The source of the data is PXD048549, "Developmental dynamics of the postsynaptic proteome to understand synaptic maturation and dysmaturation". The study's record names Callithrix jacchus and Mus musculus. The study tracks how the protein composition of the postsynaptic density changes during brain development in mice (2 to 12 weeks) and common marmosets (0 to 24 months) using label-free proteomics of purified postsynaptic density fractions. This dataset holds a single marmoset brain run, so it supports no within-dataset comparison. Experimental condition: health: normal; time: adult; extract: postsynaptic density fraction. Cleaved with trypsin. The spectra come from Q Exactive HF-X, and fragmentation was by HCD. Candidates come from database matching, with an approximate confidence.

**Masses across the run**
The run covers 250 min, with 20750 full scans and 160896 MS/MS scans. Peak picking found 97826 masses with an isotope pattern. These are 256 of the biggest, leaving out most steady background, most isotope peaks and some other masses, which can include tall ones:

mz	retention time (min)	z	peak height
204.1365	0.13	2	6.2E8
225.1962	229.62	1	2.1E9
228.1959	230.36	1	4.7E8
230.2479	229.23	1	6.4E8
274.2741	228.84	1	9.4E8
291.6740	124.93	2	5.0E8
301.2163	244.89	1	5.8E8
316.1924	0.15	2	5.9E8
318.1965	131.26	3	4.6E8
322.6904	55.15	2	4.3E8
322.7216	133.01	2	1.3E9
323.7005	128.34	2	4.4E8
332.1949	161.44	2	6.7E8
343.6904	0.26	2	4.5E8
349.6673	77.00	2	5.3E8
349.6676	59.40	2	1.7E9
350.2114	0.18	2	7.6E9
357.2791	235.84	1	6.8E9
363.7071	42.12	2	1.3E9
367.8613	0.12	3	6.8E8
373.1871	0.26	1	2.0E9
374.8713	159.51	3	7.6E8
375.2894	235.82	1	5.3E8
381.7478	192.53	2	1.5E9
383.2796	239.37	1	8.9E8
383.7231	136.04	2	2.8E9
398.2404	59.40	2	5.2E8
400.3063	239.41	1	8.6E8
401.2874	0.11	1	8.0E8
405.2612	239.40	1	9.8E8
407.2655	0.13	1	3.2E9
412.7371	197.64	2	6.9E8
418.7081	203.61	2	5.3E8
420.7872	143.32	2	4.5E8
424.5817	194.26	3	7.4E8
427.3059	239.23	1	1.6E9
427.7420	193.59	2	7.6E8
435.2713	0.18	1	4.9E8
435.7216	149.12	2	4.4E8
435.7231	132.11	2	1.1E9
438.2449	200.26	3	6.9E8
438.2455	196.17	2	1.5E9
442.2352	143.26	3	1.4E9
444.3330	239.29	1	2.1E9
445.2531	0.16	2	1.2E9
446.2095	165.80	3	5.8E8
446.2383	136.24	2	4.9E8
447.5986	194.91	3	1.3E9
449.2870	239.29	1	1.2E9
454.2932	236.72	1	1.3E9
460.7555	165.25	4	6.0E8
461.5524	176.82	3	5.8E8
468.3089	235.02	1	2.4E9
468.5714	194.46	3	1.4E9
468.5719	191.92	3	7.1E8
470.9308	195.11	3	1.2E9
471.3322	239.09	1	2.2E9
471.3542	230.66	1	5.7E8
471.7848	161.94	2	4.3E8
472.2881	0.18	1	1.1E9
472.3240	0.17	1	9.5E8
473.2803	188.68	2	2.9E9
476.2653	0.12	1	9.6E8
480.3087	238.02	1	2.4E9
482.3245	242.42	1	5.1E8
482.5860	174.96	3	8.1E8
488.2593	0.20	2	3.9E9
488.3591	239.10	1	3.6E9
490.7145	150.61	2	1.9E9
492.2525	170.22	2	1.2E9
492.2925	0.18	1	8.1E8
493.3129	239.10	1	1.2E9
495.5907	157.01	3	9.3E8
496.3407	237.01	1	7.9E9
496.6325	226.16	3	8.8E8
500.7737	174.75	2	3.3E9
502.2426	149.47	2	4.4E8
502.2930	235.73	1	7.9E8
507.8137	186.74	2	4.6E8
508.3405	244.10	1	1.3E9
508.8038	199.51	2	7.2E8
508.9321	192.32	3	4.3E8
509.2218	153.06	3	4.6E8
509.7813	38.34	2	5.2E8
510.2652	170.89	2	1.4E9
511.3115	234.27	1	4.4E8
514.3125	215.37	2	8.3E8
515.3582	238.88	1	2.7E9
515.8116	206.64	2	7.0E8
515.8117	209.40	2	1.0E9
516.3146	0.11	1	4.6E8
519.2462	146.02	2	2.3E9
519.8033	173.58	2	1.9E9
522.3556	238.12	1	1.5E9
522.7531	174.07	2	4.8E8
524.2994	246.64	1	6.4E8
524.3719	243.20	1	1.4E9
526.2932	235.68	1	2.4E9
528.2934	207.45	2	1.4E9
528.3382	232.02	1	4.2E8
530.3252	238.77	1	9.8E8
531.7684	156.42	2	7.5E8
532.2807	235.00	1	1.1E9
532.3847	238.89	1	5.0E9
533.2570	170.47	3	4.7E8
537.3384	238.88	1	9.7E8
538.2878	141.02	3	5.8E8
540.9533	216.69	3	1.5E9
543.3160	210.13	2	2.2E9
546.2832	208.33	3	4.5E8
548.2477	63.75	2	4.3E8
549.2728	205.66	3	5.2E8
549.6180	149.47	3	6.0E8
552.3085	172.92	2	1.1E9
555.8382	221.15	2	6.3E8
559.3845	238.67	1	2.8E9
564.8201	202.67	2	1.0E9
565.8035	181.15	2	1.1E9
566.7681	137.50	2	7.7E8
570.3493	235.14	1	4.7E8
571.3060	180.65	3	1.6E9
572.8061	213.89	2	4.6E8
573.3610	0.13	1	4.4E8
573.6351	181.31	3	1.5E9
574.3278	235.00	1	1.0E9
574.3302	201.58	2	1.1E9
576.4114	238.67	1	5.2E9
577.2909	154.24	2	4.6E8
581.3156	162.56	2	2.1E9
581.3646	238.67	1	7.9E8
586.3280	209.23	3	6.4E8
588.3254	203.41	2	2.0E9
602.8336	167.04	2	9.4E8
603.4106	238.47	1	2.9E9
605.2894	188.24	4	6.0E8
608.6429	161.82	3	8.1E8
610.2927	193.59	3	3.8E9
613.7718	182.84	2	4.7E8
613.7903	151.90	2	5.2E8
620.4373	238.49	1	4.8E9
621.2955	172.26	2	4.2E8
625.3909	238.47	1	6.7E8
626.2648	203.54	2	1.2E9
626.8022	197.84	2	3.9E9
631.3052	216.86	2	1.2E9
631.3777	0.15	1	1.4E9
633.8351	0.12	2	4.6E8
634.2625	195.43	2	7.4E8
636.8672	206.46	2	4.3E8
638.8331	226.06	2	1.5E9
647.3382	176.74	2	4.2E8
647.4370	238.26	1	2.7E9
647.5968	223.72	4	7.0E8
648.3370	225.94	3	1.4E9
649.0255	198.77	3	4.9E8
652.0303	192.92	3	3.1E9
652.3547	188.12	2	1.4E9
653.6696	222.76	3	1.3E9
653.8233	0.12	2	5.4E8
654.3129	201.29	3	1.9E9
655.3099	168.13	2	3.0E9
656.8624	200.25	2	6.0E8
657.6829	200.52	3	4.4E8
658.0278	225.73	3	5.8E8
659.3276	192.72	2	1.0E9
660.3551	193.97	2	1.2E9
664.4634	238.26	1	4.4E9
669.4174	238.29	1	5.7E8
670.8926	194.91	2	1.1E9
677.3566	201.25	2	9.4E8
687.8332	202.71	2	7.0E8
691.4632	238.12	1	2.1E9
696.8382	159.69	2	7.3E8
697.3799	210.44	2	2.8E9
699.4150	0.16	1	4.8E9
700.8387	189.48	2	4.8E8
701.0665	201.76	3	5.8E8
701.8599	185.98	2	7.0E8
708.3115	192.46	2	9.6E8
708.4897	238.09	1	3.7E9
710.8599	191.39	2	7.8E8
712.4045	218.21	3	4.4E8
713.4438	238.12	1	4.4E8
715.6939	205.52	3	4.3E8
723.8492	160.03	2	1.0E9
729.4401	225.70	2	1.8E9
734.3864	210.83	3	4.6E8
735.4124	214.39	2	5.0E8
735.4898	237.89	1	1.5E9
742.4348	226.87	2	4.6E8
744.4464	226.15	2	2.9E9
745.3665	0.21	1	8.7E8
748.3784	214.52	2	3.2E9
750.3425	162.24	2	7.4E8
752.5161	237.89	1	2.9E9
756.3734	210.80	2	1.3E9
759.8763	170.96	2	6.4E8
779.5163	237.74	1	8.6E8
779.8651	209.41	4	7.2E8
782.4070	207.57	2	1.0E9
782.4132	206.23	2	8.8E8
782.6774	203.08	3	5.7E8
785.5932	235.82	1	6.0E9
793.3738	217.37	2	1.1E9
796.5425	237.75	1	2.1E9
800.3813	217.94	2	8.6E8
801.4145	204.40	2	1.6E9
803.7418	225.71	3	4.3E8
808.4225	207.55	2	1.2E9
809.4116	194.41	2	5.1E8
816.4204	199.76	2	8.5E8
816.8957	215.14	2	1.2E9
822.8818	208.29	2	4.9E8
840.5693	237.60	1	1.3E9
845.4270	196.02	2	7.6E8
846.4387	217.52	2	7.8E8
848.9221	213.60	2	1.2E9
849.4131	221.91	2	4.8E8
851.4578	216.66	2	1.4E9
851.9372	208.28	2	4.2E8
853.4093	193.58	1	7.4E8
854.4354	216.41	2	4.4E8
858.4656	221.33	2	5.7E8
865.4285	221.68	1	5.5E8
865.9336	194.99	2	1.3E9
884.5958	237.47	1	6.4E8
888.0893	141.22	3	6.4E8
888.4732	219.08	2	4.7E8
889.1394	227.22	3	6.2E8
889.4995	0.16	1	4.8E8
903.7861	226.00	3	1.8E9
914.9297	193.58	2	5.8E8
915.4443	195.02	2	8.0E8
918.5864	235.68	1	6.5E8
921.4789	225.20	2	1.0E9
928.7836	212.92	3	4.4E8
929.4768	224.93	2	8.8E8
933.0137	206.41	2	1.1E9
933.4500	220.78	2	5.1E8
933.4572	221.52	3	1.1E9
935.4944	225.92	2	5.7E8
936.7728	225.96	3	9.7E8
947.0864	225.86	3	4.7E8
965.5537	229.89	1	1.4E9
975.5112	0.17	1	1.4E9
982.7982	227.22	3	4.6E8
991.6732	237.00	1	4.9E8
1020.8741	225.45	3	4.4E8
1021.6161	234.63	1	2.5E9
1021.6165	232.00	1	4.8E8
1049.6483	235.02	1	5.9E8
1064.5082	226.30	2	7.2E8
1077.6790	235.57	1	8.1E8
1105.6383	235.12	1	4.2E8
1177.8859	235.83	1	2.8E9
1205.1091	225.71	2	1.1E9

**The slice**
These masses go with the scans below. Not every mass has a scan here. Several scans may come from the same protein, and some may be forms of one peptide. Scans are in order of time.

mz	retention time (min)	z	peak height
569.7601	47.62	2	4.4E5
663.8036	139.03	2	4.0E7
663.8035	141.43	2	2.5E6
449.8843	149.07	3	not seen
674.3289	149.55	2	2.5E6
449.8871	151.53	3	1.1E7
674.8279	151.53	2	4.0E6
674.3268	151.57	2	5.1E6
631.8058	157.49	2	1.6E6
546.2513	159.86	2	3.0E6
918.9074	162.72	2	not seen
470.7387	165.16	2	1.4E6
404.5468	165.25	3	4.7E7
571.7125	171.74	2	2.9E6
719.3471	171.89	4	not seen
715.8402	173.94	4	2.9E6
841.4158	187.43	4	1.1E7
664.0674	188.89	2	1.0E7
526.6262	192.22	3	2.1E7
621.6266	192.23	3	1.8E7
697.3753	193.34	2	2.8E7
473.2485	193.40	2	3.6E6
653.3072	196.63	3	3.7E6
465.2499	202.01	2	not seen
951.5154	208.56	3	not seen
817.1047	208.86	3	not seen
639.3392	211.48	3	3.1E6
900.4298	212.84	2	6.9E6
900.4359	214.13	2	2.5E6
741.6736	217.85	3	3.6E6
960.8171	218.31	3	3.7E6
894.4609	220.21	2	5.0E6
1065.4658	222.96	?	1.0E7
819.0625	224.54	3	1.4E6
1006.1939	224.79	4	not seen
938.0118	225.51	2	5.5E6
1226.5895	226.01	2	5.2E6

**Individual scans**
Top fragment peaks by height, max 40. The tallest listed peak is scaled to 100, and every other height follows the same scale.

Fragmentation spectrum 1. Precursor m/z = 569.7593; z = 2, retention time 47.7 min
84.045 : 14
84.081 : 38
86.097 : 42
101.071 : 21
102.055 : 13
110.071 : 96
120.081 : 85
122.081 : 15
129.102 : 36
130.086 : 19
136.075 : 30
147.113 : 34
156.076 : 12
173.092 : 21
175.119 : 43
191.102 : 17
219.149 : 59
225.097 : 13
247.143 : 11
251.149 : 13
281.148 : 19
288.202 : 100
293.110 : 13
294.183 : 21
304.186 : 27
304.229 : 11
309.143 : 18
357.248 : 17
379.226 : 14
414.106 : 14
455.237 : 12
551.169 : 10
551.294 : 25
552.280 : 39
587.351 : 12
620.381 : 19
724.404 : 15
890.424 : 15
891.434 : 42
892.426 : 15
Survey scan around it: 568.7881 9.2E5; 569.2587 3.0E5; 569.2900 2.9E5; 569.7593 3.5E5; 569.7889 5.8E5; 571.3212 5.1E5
Matched peaks: 175.12 -> y1 +R; 288.20 -> y2 +L; 587.35 -> y5 +IAD; 294.18 -> y5 2+; 724.40 -> y6 +H; 414.11 -> b3 +C(cm)DH; 551.17 -> b4 +H; 86.10 -> imm. L/I; 110.07 -> imm. H
Suggested sequence: C(cm)DHHIADLR with an M+1 precursor [0.95]

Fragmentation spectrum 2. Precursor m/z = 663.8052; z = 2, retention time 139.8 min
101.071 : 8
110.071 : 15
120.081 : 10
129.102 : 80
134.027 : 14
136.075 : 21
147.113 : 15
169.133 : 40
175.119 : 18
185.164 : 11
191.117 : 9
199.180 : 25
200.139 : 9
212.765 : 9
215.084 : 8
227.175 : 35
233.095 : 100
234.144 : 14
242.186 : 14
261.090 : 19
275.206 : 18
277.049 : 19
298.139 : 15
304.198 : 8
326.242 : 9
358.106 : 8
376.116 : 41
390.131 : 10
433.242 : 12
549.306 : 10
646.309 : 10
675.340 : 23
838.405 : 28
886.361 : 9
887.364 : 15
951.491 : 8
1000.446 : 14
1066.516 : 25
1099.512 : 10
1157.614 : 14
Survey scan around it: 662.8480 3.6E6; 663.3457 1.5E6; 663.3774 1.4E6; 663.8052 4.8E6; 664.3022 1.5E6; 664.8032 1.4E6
Matched peaks: 147.11 -> y1 +K; 234.14 -> y2 +S; 433.24 -> y4 +AQ; 675.34 -> y6 +NQ; 838.41 -> y7 +Y; 951.49 -> y8 +L; 1066.52 -> y9 +D; 261.09 -> b2 +C(cm)V; 376.12 -> b3 +D; 129.10 -> y1-H2O; 358.11 -> b3-H2O; 134.03 -> a1; 233.10 -> a2; 101.07 -> imm. Q; 136.08 -> imm. Y
Suggested sequence: C(cm)VDLYNQAQSK [0.99]

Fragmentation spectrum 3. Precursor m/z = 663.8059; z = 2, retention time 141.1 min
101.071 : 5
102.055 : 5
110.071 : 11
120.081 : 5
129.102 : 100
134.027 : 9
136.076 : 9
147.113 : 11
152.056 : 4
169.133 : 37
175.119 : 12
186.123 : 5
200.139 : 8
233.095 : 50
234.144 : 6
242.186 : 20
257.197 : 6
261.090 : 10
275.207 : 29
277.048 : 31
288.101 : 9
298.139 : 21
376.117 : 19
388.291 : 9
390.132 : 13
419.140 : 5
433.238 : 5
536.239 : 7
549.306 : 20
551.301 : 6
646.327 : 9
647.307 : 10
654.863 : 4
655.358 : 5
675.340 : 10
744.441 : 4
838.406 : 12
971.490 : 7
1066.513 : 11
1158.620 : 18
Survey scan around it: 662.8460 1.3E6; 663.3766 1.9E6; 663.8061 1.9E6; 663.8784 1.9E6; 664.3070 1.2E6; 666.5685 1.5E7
The same precursor as scan 2. Recurring here: scan 2's b2, b3, y1, y2, y4, y6, y7 and y9.
Matched peaks: 147.11 -> y1 +K; 234.14 -> y2 +S; 433.24 -> y4 +AQ; 675.34 -> y6 +NQ; 838.41 -> y7 +Y; 1066.51 -> y9 +DL; 261.09 -> b2 +C(cm)V; 376.12 -> b3 +D; 129.10 -> y1-H2O; 134.03 -> a1; 233.10 -> a2; 101.07 -> imm. Q; 136.08 -> imm. Y
Suggested sequence: C(cm)VDLYNQAQSK [0.99]

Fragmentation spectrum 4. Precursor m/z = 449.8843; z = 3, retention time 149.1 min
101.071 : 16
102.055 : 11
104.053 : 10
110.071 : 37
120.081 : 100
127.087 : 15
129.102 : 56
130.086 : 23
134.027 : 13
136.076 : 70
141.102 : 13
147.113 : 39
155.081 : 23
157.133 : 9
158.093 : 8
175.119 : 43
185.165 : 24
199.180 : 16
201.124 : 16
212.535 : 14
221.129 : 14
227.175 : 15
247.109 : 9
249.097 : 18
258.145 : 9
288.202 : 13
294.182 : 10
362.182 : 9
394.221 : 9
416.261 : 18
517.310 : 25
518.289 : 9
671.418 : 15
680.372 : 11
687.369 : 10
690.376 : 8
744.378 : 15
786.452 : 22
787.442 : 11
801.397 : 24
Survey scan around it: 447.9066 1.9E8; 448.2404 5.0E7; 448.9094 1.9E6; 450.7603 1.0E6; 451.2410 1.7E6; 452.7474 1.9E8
Matched peaks: 175.12 -> y1 +R; 288.20 -> y2 +L; 416.26 -> y3 +Q; 517.31 -> y4 +T; 680.37 -> y5 +Y; 158.09 -> y1-NH3; 249.10 -> b2-NH3; 362.18 -> b3-NH3; 101.07 -> a1; 110.07 -> imm. H; 136.08 -> imm. Y
Suggested sequence: QHLC(cm)QYTQLR [0.90]

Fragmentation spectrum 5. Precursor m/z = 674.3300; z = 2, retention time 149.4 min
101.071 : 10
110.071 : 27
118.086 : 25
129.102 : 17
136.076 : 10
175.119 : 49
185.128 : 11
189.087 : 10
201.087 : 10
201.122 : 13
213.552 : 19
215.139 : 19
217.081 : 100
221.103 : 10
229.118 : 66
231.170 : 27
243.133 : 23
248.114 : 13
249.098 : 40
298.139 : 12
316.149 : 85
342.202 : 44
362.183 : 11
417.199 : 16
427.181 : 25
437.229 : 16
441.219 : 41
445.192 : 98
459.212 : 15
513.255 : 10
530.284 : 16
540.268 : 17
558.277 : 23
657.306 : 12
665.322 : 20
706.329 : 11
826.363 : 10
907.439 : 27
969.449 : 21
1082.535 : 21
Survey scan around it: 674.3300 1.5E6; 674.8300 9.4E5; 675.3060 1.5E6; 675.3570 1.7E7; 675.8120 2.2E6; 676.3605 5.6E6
Matched peaks: 175.12 -> y1 +R; 969.45 -> y7; 1082.54 -> y8 +L; 248.11 -> b2-H2O; 249.10 -> b2-NH3; 362.18 -> b3-NH3; 101.07 -> a1; 665.32 -> precursor-H2O 2+; 110.07 -> imm. H; 136.08 -> imm. Y
Suggested sequence: QHLC(cm)QYTQLR [0.90]

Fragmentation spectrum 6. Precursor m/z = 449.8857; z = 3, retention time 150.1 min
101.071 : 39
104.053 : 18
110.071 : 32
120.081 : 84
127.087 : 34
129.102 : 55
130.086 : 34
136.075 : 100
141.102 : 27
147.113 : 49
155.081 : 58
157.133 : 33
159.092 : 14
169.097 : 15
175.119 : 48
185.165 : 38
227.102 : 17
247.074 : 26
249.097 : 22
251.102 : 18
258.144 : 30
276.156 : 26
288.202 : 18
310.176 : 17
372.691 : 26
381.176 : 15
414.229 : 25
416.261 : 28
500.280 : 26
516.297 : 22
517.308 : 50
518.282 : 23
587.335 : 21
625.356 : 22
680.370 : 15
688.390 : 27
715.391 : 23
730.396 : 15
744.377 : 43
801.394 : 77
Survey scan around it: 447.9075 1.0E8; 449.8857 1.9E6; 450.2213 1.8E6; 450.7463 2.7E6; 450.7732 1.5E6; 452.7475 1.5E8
The same precursor as scan 4. The peaks in common include scan 4's y1, y2, y3, y4 and y5.
Matched peaks: 175.12 -> y1 +R; 288.20 -> y2 +L; 416.26 -> y3 +Q; 517.31 -> y4 +T; 680.37 -> y5 +Y; 500.28 -> y4-NH3; 249.10 -> b2-NH3; 101.07 -> a1; 110.07 -> imm. H; 136.08 -> imm. Y
Suggested sequence: QHLC(cm)QYTQLR [0.99]

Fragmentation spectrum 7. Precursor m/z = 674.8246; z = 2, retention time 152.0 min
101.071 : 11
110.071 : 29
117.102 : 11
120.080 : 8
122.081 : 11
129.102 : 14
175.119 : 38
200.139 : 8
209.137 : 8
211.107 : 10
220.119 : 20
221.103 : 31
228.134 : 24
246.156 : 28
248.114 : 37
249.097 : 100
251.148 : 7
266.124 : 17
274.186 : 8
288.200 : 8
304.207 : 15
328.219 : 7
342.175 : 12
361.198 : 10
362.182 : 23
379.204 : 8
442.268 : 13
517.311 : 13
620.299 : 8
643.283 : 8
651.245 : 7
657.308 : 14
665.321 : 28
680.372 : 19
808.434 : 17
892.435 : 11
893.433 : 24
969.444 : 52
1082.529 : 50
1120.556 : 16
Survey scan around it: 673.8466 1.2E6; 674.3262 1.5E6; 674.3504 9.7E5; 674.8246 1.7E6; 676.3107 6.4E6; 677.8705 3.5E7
Matched peaks: 175.12 -> y1 +R; 288.20 -> y2 +L; 517.31 -> y4 +TQ; 680.37 -> y5 +Y; 808.43 -> y6 +Q; 969.44 -> y7 +C(cm); 1082.53 -> y8 +L; 266.12 -> b2 +QH; 379.20 -> b3 +L; 248.11 -> b2-H2O; 249.10 -> b2-NH3; 361.20 -> b3-H2O; 362.18 -> b3-NH3; 651.25 -> b5-NH3; 101.07 -> a1; 665.32 -> precursor-H2O 2+; 251.15 -> int. HL; 110.07 -> imm. H
Suggested sequence: QHLC(cm)QYTQLR with an M+1 precursor [0.90]

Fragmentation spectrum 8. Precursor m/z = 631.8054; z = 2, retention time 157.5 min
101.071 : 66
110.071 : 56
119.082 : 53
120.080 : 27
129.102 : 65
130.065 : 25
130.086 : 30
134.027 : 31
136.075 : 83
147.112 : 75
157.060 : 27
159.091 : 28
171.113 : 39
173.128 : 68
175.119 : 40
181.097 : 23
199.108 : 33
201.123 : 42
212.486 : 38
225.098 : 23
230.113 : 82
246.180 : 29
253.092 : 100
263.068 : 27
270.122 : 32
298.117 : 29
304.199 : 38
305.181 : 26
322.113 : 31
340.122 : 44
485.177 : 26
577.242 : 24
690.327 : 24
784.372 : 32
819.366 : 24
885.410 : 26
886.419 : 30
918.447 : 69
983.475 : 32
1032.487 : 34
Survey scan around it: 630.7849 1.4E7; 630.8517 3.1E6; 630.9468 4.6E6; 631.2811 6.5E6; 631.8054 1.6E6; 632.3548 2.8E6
Matched peaks: 175.12 -> y1 +R; 918.45 -> y7; 1032.49 -> y8 +N; 230.11 -> b2 +TQ; 101.07 -> imm. Q; 120.08 -> imm. F
Suggested sequence: TQNPQC(cm)PIFR with an M+1 precursor [0.60]; else none of these [0.40]

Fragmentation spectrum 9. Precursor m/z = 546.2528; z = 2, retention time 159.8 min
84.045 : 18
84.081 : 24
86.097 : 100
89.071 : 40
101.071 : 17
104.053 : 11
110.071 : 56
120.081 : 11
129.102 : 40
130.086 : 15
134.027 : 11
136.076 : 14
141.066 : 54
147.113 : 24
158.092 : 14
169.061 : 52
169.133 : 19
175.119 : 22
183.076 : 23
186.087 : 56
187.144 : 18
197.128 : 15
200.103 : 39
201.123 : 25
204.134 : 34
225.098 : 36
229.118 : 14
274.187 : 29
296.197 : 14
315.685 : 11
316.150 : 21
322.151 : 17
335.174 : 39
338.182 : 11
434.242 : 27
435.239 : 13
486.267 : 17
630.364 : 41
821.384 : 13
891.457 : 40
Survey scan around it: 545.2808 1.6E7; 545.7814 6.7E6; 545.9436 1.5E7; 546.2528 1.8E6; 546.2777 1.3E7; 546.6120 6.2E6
Matched peaks: 147.11 -> y1 +K; 225.10 -> b2 +SH; 338.18 -> b3 +I; 129.10 -> y1-H2O; 130.09 -> y1-NH3; 84.08 -> imm. K-NH3; 86.10 -> imm. L/I; 110.07 -> imm. H; 136.08 -> imm. Y
Suggested sequence: SHIYPWC(cm)K [0.90]

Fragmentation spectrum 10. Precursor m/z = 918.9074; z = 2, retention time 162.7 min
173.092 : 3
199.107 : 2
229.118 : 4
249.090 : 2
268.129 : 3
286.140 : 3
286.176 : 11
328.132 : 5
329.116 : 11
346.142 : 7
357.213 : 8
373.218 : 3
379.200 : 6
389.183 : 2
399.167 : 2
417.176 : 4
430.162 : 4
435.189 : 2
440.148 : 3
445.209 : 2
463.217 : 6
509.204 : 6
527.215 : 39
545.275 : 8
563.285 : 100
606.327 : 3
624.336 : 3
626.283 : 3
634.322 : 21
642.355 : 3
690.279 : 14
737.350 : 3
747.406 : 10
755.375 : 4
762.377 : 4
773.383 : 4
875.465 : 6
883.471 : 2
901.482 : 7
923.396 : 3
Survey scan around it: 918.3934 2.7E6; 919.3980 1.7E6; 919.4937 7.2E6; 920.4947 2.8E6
Matched peaks: 373.22 -> y3 +PTR; 762.38 -> y6 +PEY; 923.40 -> y7 +C(cm); 527.22 -> b5-H2O
Suggested sequence: TEGQEQQLC(cm)PEYPTR [0.60]; else none of these [0.40]

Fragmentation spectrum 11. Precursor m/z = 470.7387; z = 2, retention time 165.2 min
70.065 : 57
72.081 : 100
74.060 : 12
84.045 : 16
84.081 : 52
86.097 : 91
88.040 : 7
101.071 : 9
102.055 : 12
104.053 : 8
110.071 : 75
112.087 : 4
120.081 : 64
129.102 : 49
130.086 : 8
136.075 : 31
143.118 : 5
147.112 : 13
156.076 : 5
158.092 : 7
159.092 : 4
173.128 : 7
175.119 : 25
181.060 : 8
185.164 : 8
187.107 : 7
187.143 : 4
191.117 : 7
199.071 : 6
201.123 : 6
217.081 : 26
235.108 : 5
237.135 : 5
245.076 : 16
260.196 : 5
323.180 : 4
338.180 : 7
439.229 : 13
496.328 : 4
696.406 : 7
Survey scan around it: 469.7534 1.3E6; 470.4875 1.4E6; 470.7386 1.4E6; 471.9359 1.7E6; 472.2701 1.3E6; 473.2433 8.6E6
Matched peaks: 147.11 -> y1 +K; 260.20 -> y2 +L; 496.33 -> y4 +VH; 696.41 -> y6 +AE; 245.08 -> b2 +DE; 129.10 -> y1-H2O; 130.09 -> y1-NH3; 88.04 -> a1; 217.08 -> a2; 237.14 -> int. VH; 72.08 -> imm. V; 84.05 -> imm. E-H2O; 84.08 -> imm. K-NH3; 86.10 -> imm. L/I; 102.06 -> imm. E; 110.07 -> imm. H
Suggested sequence: DEAEVHLK [0.55]; else none of these [0.45]

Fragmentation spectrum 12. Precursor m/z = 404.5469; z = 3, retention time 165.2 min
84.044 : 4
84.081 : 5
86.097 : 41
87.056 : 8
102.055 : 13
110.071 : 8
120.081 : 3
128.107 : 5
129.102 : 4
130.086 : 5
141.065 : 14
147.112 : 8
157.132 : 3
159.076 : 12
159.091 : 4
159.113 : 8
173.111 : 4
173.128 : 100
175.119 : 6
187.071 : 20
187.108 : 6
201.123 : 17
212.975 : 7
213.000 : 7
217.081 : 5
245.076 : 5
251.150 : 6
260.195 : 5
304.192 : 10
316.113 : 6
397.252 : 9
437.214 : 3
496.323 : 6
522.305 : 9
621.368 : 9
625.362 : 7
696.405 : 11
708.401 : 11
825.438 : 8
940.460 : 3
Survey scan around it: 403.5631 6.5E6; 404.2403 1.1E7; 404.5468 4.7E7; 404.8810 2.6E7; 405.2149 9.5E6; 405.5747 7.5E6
Matched peaks: 147.11 -> y1 +K; 260.20 -> y2 +L; 397.25 -> y3 +H; 496.32 -> y4 +V; 625.36 -> y5 +E; 696.41 -> y6 +A; 825.44 -> y7 +E; 940.46 -> y8 +D; 201.12 -> b2 +SL; 129.10 -> y1-H2O; 130.09 -> y1-NH3; 173.13 -> a2; 159.08 -> int. AD-CO; 187.07 -> int. AD; 217.08 -> int. DE-CO; 245.08 -> int. DE; 251.15 -> int. HL; 316.11 -> int. ADE; 437.21 -> int. AEVH; 84.04 -> imm. E-H2O; 84.08 -> imm. K-NH3; 86.10 -> imm. L/I; 102.06 -> imm. E; 110.07 -> imm. H
Suggested sequence: SLADEAEVHLK [0.99]

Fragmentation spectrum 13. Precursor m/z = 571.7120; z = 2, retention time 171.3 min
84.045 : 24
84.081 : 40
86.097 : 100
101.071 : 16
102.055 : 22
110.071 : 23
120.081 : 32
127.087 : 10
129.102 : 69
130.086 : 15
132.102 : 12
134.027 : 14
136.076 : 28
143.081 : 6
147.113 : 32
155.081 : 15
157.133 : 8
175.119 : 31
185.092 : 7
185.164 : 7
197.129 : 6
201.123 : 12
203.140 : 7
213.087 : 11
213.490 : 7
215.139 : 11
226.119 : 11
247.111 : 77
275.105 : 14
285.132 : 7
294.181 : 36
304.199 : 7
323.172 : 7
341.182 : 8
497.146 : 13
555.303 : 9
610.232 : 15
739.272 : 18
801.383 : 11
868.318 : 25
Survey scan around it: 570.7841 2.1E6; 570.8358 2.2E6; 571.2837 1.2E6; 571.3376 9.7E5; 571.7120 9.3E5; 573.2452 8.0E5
Matched peaks: 175.12 -> y1 +R; 497.15 -> y3 +C(cm)C(cm); 610.23 -> y4 +L; 739.27 -> y5 +E; 868.32 -> y6 +E; 275.11 -> b2 +C(cm)L; 134.03 -> a1; 247.11 -> a2; 84.05 -> imm. E-H2O; 86.10 -> imm. L/I; 102.06 -> imm. E
Suggested sequence: C(cm)LEELC(cm)C(cm)R [0.99]

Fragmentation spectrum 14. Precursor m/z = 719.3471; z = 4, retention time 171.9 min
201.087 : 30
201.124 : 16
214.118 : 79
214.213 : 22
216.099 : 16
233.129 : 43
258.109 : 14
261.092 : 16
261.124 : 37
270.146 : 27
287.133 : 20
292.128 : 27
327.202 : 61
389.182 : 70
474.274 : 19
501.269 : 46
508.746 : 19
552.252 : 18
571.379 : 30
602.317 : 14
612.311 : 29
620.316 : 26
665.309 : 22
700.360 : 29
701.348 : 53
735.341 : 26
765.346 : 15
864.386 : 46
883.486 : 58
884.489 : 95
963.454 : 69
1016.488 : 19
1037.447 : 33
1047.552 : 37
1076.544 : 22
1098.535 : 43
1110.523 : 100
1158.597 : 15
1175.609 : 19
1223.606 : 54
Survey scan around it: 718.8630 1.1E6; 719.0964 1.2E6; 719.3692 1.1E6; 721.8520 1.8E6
Matched peaks: 700.36 -> y6; 1098.54 -> y10; 270.15 -> b3-H2O; 963.45 -> b20-H2O 2+
Suggested sequence: SSLPPTVN(deam)GYHASGTPAHPAETAHMSVR with an M+1 precursor [0.55]; else none of these [0.45]

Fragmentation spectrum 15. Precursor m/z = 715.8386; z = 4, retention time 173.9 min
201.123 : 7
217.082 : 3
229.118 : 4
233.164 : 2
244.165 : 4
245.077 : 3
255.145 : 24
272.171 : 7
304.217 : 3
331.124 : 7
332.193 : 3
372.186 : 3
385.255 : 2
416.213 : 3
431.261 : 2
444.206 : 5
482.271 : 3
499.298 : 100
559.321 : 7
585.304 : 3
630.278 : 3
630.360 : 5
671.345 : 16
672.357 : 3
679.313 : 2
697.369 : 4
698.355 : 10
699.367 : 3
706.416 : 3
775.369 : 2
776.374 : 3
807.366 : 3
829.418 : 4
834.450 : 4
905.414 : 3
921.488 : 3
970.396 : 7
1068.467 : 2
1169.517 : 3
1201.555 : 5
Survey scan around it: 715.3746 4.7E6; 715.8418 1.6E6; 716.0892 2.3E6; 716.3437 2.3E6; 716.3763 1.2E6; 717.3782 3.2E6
Matched peaks: 332.19 -> y3 +GQK; 431.26 -> y4 +V; 559.32 -> y6 +GA; 630.36 -> y7 +A; 834.45 -> y9 +GF; 921.49 -> y10 +S; 229.12 -> b2 +ID; 905.41 -> b29 3+; 201.12 -> a2
Suggested sequence: IDSEGGISAN(deam)HTSHATSTATSGFAGAVGQK [0.80]; else IDSEGGISANHTSHATSTATSGFAGAVGQK with an M+1 precursor [0.10]
The 1 Da shift has two readings: isotope or deamidation.

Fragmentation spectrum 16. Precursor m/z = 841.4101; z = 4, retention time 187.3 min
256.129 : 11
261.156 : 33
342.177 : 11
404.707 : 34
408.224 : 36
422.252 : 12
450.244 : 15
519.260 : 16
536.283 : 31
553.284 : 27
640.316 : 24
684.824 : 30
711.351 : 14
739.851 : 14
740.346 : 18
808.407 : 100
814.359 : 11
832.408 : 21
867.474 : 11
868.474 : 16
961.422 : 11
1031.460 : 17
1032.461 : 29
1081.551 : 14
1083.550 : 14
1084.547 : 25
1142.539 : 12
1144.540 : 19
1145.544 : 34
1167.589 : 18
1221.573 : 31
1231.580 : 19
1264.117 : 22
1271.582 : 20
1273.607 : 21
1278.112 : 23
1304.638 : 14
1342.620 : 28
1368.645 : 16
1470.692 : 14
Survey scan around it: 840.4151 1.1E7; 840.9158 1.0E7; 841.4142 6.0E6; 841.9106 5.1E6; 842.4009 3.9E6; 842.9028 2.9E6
Matched peaks: 553.28 -> y5; 640.32 -> y6 +S; 711.35 -> y7 +A; 808.41 -> y8 +P; 404.71 -> y8 2+; 1144.54 -> b19 2+; 1221.57 -> b21 2+ +PG; 1278.11 -> b22 2+ +I; 256.13 -> int. TPG
Suggested sequence: RYYVNTTTNETTWERPSSTPGIPASPGSHR [0.60]; else none of these [0.40]

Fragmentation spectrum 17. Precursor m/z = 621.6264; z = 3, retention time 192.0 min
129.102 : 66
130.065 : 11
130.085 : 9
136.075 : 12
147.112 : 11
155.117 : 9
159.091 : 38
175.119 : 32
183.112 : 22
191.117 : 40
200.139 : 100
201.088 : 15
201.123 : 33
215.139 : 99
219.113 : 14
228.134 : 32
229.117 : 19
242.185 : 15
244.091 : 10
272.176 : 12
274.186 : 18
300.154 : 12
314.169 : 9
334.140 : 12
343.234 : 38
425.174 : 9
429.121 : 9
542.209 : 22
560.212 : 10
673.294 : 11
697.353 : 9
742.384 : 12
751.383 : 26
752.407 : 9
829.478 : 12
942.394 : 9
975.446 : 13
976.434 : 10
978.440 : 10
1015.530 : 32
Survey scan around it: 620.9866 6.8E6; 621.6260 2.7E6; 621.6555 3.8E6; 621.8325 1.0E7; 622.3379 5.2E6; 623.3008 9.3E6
Matched peaks: 147.11 -> y1 +K; 697.35 -> y6; 975.45 -> y8 +YD; 219.11 -> b2 +AF; 334.14 -> b3 +D; 129.10 -> y1-H2O; 130.09 -> y1-NH3; 191.12 -> a2; 136.08 -> imm. Y
Suggested sequence: AFDQGANAIYDHINEGK [0.90]

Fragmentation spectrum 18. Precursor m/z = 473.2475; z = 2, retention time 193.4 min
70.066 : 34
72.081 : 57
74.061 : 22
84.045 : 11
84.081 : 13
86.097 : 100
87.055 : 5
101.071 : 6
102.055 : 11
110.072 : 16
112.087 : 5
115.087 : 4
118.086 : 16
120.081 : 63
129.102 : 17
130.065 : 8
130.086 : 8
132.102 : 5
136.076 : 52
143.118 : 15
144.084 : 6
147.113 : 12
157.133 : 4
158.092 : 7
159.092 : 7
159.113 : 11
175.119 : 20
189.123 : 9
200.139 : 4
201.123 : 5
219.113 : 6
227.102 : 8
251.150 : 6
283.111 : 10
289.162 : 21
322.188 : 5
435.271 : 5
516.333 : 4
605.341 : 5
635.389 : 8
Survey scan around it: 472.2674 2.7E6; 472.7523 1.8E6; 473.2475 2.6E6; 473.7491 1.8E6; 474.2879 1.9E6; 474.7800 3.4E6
Matched peaks: 175.12 -> y1 +R; 322.19 -> y2 +F; 435.27 -> y3 +L; 635.39 -> y5 +SL; 158.09 -> y1-NH3; 283.11 -> a2; 201.12 -> int. SL; 86.10 -> imm. L/I; 112.09 -> imm. R-NH3; 120.08 -> imm. F; 136.08 -> imm. Y
Suggested sequence: M(ox)YSLLFR [0.99]

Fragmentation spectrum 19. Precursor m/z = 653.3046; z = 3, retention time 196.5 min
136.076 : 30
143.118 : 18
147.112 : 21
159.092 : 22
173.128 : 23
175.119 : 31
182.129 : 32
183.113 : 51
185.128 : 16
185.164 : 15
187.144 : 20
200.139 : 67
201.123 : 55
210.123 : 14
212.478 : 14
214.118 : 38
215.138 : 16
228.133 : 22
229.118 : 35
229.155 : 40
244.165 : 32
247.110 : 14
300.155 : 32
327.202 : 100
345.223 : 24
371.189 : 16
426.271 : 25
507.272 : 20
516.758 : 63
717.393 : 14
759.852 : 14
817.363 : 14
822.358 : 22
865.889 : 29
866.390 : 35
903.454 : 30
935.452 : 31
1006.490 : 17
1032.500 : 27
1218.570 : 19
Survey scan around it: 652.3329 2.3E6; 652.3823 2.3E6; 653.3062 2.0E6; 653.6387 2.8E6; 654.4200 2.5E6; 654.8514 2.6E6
Matched peaks: 175.12 -> y1 +R; 345.22 -> y3 +GL; 717.39 -> y6 +KED; 903.45 -> y8 +GE; 1032.50 -> y9 +E; 516.76 -> y9 2+; 1218.57 -> y10 +W; 759.85 -> y13 2+ +GGW; 817.36 -> y14 2+ +D; 865.89 -> y15 2+ +P; 228.13 -> b2 +QV; 210.12 -> b2-H2O; 200.14 -> a2; 159.09 -> imm. W; 866.39 -> y15 2+ isotope
Suggested sequence: QVPDGGWWEGEKEDGLR [0.99]

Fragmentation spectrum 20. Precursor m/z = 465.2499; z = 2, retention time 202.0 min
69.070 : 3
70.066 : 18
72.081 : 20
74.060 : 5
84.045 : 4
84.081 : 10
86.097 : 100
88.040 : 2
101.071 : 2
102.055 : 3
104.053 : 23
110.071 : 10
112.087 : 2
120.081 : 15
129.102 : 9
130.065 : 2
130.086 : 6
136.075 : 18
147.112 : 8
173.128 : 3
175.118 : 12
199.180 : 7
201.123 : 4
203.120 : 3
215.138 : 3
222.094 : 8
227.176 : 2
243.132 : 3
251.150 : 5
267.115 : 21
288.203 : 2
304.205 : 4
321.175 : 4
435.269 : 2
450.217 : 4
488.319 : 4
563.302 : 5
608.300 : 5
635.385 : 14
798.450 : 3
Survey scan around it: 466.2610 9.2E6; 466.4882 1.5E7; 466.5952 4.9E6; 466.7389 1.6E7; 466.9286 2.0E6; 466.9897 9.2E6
Compared with scan 18, this peptide measures about 16.00 Da lighter. Shared peaks include scan 18's y1, y3 and y5.
Matched peaks: 175.12 -> y1 +R; 435.27 -> y3 +LF; 635.39 -> y5 +SL; 798.45 -> y6 +Y; 267.12 -> a2; 173.13 -> int. SL-CO; 199.18 -> int. LL-CO; 201.12 -> int. SL; 227.18 -> int. LL; 86.10 -> imm. L/I; 104.05 -> imm. M; 112.09 -> imm. R-NH3; 120.08 -> imm. F; 136.08 -> imm. Y
Suggested sequence: MYSLLFR [0.99]

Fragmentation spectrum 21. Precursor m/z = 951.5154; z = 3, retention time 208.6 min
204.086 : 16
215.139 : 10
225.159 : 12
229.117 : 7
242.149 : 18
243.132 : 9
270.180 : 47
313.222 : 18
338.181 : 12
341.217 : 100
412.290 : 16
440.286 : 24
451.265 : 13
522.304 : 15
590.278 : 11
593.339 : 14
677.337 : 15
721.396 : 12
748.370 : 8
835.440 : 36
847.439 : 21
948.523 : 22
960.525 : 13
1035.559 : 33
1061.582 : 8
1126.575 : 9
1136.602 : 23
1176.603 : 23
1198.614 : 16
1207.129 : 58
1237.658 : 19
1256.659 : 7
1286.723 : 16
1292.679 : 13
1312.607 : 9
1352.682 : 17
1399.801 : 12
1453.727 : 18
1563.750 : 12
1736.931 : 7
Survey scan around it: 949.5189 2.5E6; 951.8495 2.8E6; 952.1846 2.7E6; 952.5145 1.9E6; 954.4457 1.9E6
Matched peaks: 338.18 -> y2 +YR; 451.27 -> y3 +L; 522.30 -> y4 +A; 593.34 -> y5 +A; 721.40 -> y6 +Q; 835.44 -> y7 +N; 948.52 -> y8 +L; 1035.56 -> y9 +S; 1136.60 -> y10 +T; 1237.66 -> y11 +T; 1352.68 -> y12 +D; 1453.73 -> y13 +T; 1207.13 -> y22 2+; 1256.66 -> y23 2+ +V; 270.18 -> b3 +VAV; 341.22 -> b4 +A; 440.29 -> b5 +V; 1286.72 -> b13; 1399.80 -> b14 +L; 1198.61 -> y22-NH3 2+; 313.22 -> a4; 412.29 -> a5; 215.14 -> int. LT; 242.15 -> int. AVA; 677.34 -> int. PNRPPD
Suggested sequence: VAVAVPNRPPDAVLTDTTSLNQAALYR [0.99]

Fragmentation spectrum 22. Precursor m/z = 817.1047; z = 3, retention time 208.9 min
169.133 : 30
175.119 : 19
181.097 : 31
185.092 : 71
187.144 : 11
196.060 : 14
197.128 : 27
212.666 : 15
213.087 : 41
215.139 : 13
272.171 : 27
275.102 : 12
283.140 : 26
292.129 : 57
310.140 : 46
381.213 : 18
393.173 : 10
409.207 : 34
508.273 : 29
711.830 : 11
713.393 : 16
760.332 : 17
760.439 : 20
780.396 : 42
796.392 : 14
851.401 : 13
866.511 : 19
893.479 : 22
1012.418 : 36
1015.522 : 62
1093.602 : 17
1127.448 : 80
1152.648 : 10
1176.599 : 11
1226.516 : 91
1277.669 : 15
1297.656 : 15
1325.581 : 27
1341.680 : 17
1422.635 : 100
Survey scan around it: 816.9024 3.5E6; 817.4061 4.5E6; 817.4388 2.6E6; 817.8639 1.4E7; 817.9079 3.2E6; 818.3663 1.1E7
Matched peaks: 175.12 -> y1 +R; 1015.52 -> y8; 508.27 -> y8 2+; 1297.66 -> y11 +PGQ; 760.44 -> b7; 1152.65 -> b11
Suggested sequence: LPLALHDPPPTPGQPEEMQLLR [0.60]; else none of these [0.40]

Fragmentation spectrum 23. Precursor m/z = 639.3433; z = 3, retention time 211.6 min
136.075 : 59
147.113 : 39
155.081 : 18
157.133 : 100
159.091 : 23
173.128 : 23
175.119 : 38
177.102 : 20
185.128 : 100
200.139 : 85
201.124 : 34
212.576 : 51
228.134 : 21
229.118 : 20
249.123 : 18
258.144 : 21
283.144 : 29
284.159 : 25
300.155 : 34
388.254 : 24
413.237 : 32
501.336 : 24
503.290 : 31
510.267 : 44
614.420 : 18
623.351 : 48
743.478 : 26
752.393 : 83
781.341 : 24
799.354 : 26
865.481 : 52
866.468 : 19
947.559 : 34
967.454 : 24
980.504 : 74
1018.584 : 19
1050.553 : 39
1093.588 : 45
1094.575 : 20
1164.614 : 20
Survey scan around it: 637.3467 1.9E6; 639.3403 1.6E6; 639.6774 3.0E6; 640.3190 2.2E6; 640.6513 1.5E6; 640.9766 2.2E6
Matched peaks: 147.11 -> y1 +K; 388.25 -> y3 +LQ; 501.34 -> y4 +L; 614.42 -> y5 +L; 947.56 -> y8 +GFE; 1018.58 -> y9 +A; 799.35 -> b8; 258.14 -> y2-NH3; 781.34 -> b8-H2O
Suggested sequence: KDPQGN(deam)GTVAGFELLLQK [0.85]; else none of these [0.15]

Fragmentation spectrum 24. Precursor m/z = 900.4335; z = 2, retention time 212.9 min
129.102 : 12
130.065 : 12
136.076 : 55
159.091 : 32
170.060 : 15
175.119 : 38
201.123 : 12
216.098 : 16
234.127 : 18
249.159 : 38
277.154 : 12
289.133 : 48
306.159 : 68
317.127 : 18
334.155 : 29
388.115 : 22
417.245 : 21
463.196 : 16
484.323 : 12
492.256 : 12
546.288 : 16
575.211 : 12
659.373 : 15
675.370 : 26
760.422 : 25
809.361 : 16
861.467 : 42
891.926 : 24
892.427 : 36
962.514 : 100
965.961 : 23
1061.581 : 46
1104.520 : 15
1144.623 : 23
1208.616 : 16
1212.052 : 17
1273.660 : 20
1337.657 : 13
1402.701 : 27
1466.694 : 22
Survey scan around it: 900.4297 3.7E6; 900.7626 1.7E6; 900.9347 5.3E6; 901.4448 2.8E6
Matched peaks: 175.12 -> y1 +R; 417.25 -> y3 +LE; 546.29 -> y4 +E; 659.37 -> y5 +L; 760.42 -> y6 +T; 861.47 -> y7 +T; 962.51 -> y8 +T; 1061.58 -> y9 +V; 1208.62 -> y10 +M(ox); 1337.66 -> y11 +E; 1466.69 -> y12 +E; 334.16 -> b2 +WF; 463.20 -> b3 +E; 1144.62 -> y10-CH4SO; 1273.66 -> y11-CH4SO; 1402.70 -> y12-CH4SO; 306.16 -> a2; 201.12 -> int. VT; 159.09 -> imm. W
Suggested sequence: WFEEM(ox)VTTTLELER [0.99]

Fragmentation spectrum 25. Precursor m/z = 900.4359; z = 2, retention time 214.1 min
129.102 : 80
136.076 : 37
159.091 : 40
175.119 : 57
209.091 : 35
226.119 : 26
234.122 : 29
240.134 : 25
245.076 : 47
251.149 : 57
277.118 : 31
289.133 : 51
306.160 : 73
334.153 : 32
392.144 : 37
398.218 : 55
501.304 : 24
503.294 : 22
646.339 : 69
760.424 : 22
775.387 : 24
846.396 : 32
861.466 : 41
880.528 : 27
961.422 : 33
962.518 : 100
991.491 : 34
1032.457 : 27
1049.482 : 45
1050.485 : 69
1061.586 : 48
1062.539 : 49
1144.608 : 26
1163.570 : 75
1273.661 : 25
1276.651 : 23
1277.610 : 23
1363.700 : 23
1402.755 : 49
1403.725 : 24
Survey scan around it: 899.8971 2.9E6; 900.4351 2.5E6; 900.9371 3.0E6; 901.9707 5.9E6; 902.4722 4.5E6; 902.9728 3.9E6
Same precursor as scan 24. The peaks in common include scan 24's b2, y1, y6, y7, y8 and y9.
Matched peaks: 175.12 -> y1 +R; 760.42 -> y6; 861.47 -> y7 +T; 962.52 -> y8 +T; 1061.59 -> y9 +V; 334.15 -> b2 +WF; 1273.66 -> y11-CH4SO; 306.16 -> a2; 159.09 -> imm. W
Suggested sequence: WFEEM(ox)VTTTLELER [0.90]

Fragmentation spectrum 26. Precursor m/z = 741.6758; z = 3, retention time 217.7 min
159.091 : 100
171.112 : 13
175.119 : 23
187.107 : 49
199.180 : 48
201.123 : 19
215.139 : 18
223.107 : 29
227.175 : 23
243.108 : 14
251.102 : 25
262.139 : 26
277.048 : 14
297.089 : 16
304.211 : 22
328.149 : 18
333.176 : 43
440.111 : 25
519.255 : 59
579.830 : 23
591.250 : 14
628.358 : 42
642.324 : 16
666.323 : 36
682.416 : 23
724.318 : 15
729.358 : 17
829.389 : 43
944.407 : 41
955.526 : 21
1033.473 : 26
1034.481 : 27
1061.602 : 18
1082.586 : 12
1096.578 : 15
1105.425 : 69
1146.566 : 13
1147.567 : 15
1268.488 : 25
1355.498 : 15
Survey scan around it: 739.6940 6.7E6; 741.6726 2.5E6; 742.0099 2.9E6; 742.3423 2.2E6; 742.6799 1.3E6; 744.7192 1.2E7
Matched peaks: 262.14 -> y2 +DK; 333.18 -> y3 +A; 519.26 -> y4 +W; 666.32 -> y5 +F; 829.39 -> y6 +Y; 944.41 -> y7 +D; 1105.43 -> y8 +C(cm); 1268.49 -> y9 +Y; 227.18 -> b2 +LL; 682.42 -> b6; 955.53 -> b8 +WS; 199.18 -> a2; 223.11 -> int. SY-CO; 251.10 -> int. SY; 277.05 -> int. C(cm)D; 328.15 -> int. PTE; 440.11 -> int. YC(cm)D; 159.09 -> imm. W
Suggested sequence: LLKPTEWSYC(cm)DYFWADK [0.99]

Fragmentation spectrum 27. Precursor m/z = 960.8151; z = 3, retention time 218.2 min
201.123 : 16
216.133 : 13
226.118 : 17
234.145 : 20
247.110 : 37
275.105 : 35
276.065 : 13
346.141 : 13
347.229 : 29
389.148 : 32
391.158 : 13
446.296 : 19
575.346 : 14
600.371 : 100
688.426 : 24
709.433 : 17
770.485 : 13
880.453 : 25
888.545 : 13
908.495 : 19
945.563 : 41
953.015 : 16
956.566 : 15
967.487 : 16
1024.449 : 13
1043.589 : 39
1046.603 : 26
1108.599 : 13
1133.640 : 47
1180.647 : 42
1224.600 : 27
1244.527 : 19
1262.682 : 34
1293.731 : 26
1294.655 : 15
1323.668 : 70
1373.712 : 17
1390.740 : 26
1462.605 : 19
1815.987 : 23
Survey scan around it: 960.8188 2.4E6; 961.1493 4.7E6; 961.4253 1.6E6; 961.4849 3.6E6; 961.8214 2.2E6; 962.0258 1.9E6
Matched peaks: 234.15 -> y2 +SK; 347.23 -> y3 +L; 446.30 -> y4 +V; 575.35 -> y5 +E; 688.43 -> y6 +I; 888.55 -> y8 +SI; 945.56 -> y9 +G; 1046.60 -> y10 +T; 1133.64 -> y11 +S; 1262.68 -> y12 +E; 1390.74 -> y13 +Q; 1815.99 -> y17; 908.50 -> y17 2+; 1108.60 -> y21 2+; 275.11 -> b2 +IC(cm); 389.15 -> b3 +N; 216.13 -> y2-H2O; 1373.71 -> y13-NH3; 1294.66 -> y24-H2O 2+; 247.11 -> a2; 201.12 -> int. SI; 226.12 -> int. PQ; 276.07 -> int. C(cm)N; 391.16 -> int. NFE
Suggested sequence: IC(cm)NFENASKPQSIQESTGSIIEVLSK [0.99]

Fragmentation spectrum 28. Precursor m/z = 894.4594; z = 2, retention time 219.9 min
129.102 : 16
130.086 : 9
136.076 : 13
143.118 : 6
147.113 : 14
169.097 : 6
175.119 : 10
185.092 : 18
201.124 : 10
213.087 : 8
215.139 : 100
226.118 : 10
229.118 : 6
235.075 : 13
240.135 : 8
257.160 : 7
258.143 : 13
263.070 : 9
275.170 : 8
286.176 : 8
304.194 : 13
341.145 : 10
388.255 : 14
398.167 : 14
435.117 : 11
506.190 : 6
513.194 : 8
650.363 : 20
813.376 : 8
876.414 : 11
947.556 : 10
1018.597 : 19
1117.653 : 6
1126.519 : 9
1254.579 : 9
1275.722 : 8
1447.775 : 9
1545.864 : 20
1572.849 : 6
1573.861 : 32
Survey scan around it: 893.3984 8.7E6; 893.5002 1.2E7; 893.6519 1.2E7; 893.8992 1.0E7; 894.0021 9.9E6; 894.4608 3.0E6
Relative to scan 23, the neutral mass is about 128.10 Da lighter. Shared peaks include scan 23's y1, y3, y8 and y9.
Matched peaks: 147.11 -> y1 +K; 275.17 -> y2 +Q; 388.26 -> y3 +L; 947.56 -> y8; 1018.60 -> y9 +A; 1117.65 -> y10 +V; 1275.72 -> y12 +GT; 1447.78 -> y14 +GN(deam); 213.09 -> b2 +DP; 341.15 -> b3 +Q; 398.17 -> b4 +G; 513.19 -> b5 +N(deam); 129.10 -> y1-H2O; 130.09 -> y1-NH3; 257.16 -> y2-H2O; 258.14 -> y2-NH3; 185.09 -> a2
Suggested sequence: DPQGN(deam)GTVAGFELLLQK [0.99]

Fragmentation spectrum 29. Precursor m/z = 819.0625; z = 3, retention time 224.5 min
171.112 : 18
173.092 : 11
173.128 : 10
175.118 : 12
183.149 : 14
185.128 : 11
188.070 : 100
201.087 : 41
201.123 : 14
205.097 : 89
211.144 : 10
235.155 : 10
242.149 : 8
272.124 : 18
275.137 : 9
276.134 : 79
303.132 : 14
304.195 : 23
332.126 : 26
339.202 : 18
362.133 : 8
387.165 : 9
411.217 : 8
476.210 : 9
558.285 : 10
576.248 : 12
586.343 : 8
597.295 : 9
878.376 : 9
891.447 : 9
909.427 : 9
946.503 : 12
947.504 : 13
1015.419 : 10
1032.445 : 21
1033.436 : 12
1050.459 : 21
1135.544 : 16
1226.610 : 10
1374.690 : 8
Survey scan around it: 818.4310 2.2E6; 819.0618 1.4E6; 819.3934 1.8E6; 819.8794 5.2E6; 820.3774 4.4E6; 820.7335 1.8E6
Matched peaks: 586.34 -> b5; 1135.54 -> b10; 891.45 -> y8-H2O
Suggested sequence: LVHHVFDTADYTFPLQGNSFF [0.55]; else none of these [0.45]

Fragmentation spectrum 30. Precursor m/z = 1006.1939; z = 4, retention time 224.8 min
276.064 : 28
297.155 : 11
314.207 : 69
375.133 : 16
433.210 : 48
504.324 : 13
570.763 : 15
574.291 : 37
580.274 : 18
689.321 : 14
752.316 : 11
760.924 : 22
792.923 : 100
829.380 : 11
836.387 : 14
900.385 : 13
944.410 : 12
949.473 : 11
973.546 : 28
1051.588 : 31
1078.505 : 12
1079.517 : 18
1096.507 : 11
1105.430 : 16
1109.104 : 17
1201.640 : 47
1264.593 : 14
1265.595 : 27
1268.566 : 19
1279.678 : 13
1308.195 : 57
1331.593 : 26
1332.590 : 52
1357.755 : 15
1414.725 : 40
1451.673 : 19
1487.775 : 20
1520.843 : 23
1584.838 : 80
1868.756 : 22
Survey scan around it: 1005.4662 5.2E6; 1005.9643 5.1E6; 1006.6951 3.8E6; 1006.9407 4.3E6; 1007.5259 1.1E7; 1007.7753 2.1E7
Compared with scan 26, this peptide measures about 1798.74 Da heavier. Recurring here: that scan's y6, y7 and y8.
Matched peaks: 829.38 -> y6; 944.41 -> y7 +D; 1105.43 -> y8 +C(cm); 1868.76 -> y14; 276.06 -> b2 +NC(cm); 375.13 -> b3 +V; 900.39 -> b15 2+
Suggested sequence: NC(cm)VTFPHPDTM(ox)PEQQLLKPTEWSYC(cm)DYFWADK [0.60]; else none of these [0.40]

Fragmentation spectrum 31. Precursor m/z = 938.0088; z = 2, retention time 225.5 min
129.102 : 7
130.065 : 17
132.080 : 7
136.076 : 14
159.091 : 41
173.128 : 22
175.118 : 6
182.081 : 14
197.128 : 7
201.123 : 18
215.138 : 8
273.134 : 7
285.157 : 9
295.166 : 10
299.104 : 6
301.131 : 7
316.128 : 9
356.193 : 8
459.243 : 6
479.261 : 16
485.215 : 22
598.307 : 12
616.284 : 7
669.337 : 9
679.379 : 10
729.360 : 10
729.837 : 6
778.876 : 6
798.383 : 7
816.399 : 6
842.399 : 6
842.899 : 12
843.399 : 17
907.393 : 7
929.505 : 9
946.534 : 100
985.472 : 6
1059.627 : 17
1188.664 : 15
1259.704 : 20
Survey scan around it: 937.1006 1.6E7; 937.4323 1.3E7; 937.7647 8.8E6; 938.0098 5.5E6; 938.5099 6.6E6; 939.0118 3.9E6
Matched peaks: 479.26 -> y4; 679.38 -> y6 +SI; 946.53 -> y9 +PGL; 1059.63 -> y10 +I; 1188.66 -> y11 +E; 1259.70 -> y12 +A; 201.12 -> b2 +SI; 816.40 -> b9; 129.10 -> y1-H2O; 485.22 -> b6-H2O; 598.31 -> b7-H2O; 669.34 -> b8-H2O; 798.38 -> b9-H2O; 173.13 -> a2; 929.51 -> precursor-NH3 2+; 285.16 -> int. GGGL
Suggested sequence: SIMGGGLAEIPGLSINFAK [0.90]

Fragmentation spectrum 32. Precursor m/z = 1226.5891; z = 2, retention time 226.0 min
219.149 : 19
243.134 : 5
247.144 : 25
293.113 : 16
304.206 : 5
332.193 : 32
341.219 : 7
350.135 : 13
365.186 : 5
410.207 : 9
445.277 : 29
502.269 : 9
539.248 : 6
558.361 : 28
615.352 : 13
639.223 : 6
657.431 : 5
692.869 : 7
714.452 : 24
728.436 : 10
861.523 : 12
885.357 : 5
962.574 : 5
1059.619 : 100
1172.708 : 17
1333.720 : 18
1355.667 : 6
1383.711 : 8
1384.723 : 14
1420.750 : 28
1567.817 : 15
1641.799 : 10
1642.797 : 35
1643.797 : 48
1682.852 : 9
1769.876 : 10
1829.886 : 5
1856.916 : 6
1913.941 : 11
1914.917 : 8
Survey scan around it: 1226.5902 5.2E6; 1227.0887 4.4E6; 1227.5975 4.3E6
Matched peaks: 332.19 -> y3 +GQK; 445.28 -> y4 +I; 558.36 -> y5 +I; 657.43 -> y6 +V; 714.45 -> y7 +G; 861.52 -> y8 +F; 962.57 -> y9 +T; 1059.62 -> y10 +P; 1172.71 -> y11 +L; 1333.72 -> y12 +C(cm); 1420.75 -> y13 +S; 1567.82 -> y14 +F; 1682.85 -> y15 +D; 1769.88 -> y16 +S; 1856.92 -> y17 +S; 1913.94 -> y18 +G; 247.14 -> b2 +FV; 410.21 -> b3 +Y; 539.25 -> b4 +E; 885.36 -> b8; 219.15 -> a2; 293.11 -> int. YE; 350.14 -> int. YEG; 502.27 -> int. PTFGV; 615.35 -> int. PTFGVI
Suggested sequence: FVYEGSSDFSC(cm)LPTFGVIIGQK [0.99]

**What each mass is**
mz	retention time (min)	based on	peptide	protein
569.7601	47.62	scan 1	C(cm)DHHIADLR with an M+1 precursor	GAS7
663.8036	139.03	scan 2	C(cm)VDLYNQAQSK	GAS7
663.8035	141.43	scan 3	C(cm)VDLYNQAQSK	GAS7
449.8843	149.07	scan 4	QHLC(cm)QYTQLR	GAS7
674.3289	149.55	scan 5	QHLC(cm)QYTQLR	GAS7
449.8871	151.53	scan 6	QHLC(cm)QYTQLR	GAS7
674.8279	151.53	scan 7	QHLC(cm)QYTQLR with an M+1 precursor	GAS7
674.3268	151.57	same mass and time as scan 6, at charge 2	QHLC(cm)QYTQLR	GAS7
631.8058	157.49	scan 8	TQNPQC(cm)PIFR with an M+1 precursor (uncertain)	P2RX7, if the peptide is right
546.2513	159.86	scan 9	SHIYPWC(cm)K	P2RX7
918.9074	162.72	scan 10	TEGQEQQLC(cm)PEYPTR (uncertain)	P2RX7, if the peptide is right
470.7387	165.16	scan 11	DEAEVHLK (uncertain)	GAS7, if the peptide is right
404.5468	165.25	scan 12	SLADEAEVHLK	GAS7
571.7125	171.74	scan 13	C(cm)LEELC(cm)C(cm)R	P2RX7
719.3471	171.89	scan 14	SSLPPTVN(deam)GYHASGTPAHPAETAHMSVR with an M+1 precursor (uncertain)	GAS7, if the peptide is right
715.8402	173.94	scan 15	IDSEGGISAN(deam)HTSHATSTATSGFAGAVGQK (uncertain)	HSD17B4
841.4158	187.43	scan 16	RYYVNTTTNETTWERPSSTPGIPASPGSHR (uncertain)	GAS7, if the peptide is right
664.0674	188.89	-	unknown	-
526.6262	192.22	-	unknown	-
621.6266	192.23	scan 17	AFDQGANAIYDHINEGK	UQCR10
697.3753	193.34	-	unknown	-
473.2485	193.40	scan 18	M(ox)YSLLFR	UQCR10
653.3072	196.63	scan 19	QVPDGGWWEGEKEDGLR	GAS7
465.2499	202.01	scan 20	MYSLLFR	UQCR10
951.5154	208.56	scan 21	VAVAVPNRPPDAVLTDTTSLNQAALYR	HSD17B4
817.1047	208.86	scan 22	LPLALHDPPPTPGQPEEMQLLR (uncertain)	P2RX7, if the peptide is right
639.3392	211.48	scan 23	KDPQGN(deam)GTVAGFELLLQK	GAS7
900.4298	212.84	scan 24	WFEEM(ox)VTTTLELER	GAS7
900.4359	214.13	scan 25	WFEEM(ox)VTTTLELER	GAS7
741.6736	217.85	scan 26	LLKPTEWSYC(cm)DYFWADK	GAS7
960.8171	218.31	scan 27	IC(cm)NFENASKPQSIQESTGSIIEVLSK	HSD17B4
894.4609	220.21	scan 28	DPQGN(deam)GTVAGFELLLQK	GAS7
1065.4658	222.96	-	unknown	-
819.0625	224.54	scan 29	LVHHVFDTADYTFPLQGNSFF (uncertain)	P2RX7, if the peptide is right
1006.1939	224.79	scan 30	NC(cm)VTFPHPDTM(ox)PEQQLLKPTEWSYC(cm)DYFWADK (uncertain)	GAS7, if the peptide is right
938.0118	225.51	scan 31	SIMGGGLAEIPGLSINFAK	HSD17B4
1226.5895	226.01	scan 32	FVYEGSSDFSC(cm)LPTFGVIIGQK	HSD17B4

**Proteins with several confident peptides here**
- Scans 1, 2, 3, 4, 5, 6, 7, 12, 19, 23, 24, 25, 26 and 28: 9 peptides of Growth arrest-specific protein 7 (GAS7, U3C8A7). These scans cover residues 33-49, 192-226, 281-291, 318-326, 386-410 and 421-430 of its 476 residues. Scans 11, 14, 16 and 30 may belong here too.
- Scans 9 and 13: 2 peptides of P2X purinoceptor (P2RX7, F7HRX1). These scans cover residues 365-372 and 493-500 of its 595 residues. Scans 8, 10, 22 and 29 may belong here too.
- Scans 15, 21, 27, 31 and 32: 5 peptides of Peroxisomal multifunctional enzyme type 2 (HSD17B4, A0A2R8NEI3). These scans cover residues 328-383, 415-455 and 532-558 of its 788 residues.
- Scans 17, 18 and 20: 2 peptides of Complex III subunit 9 (UQCR10, U3B301). These scans cover residues 10-16 and 35-51 of its 63 residues.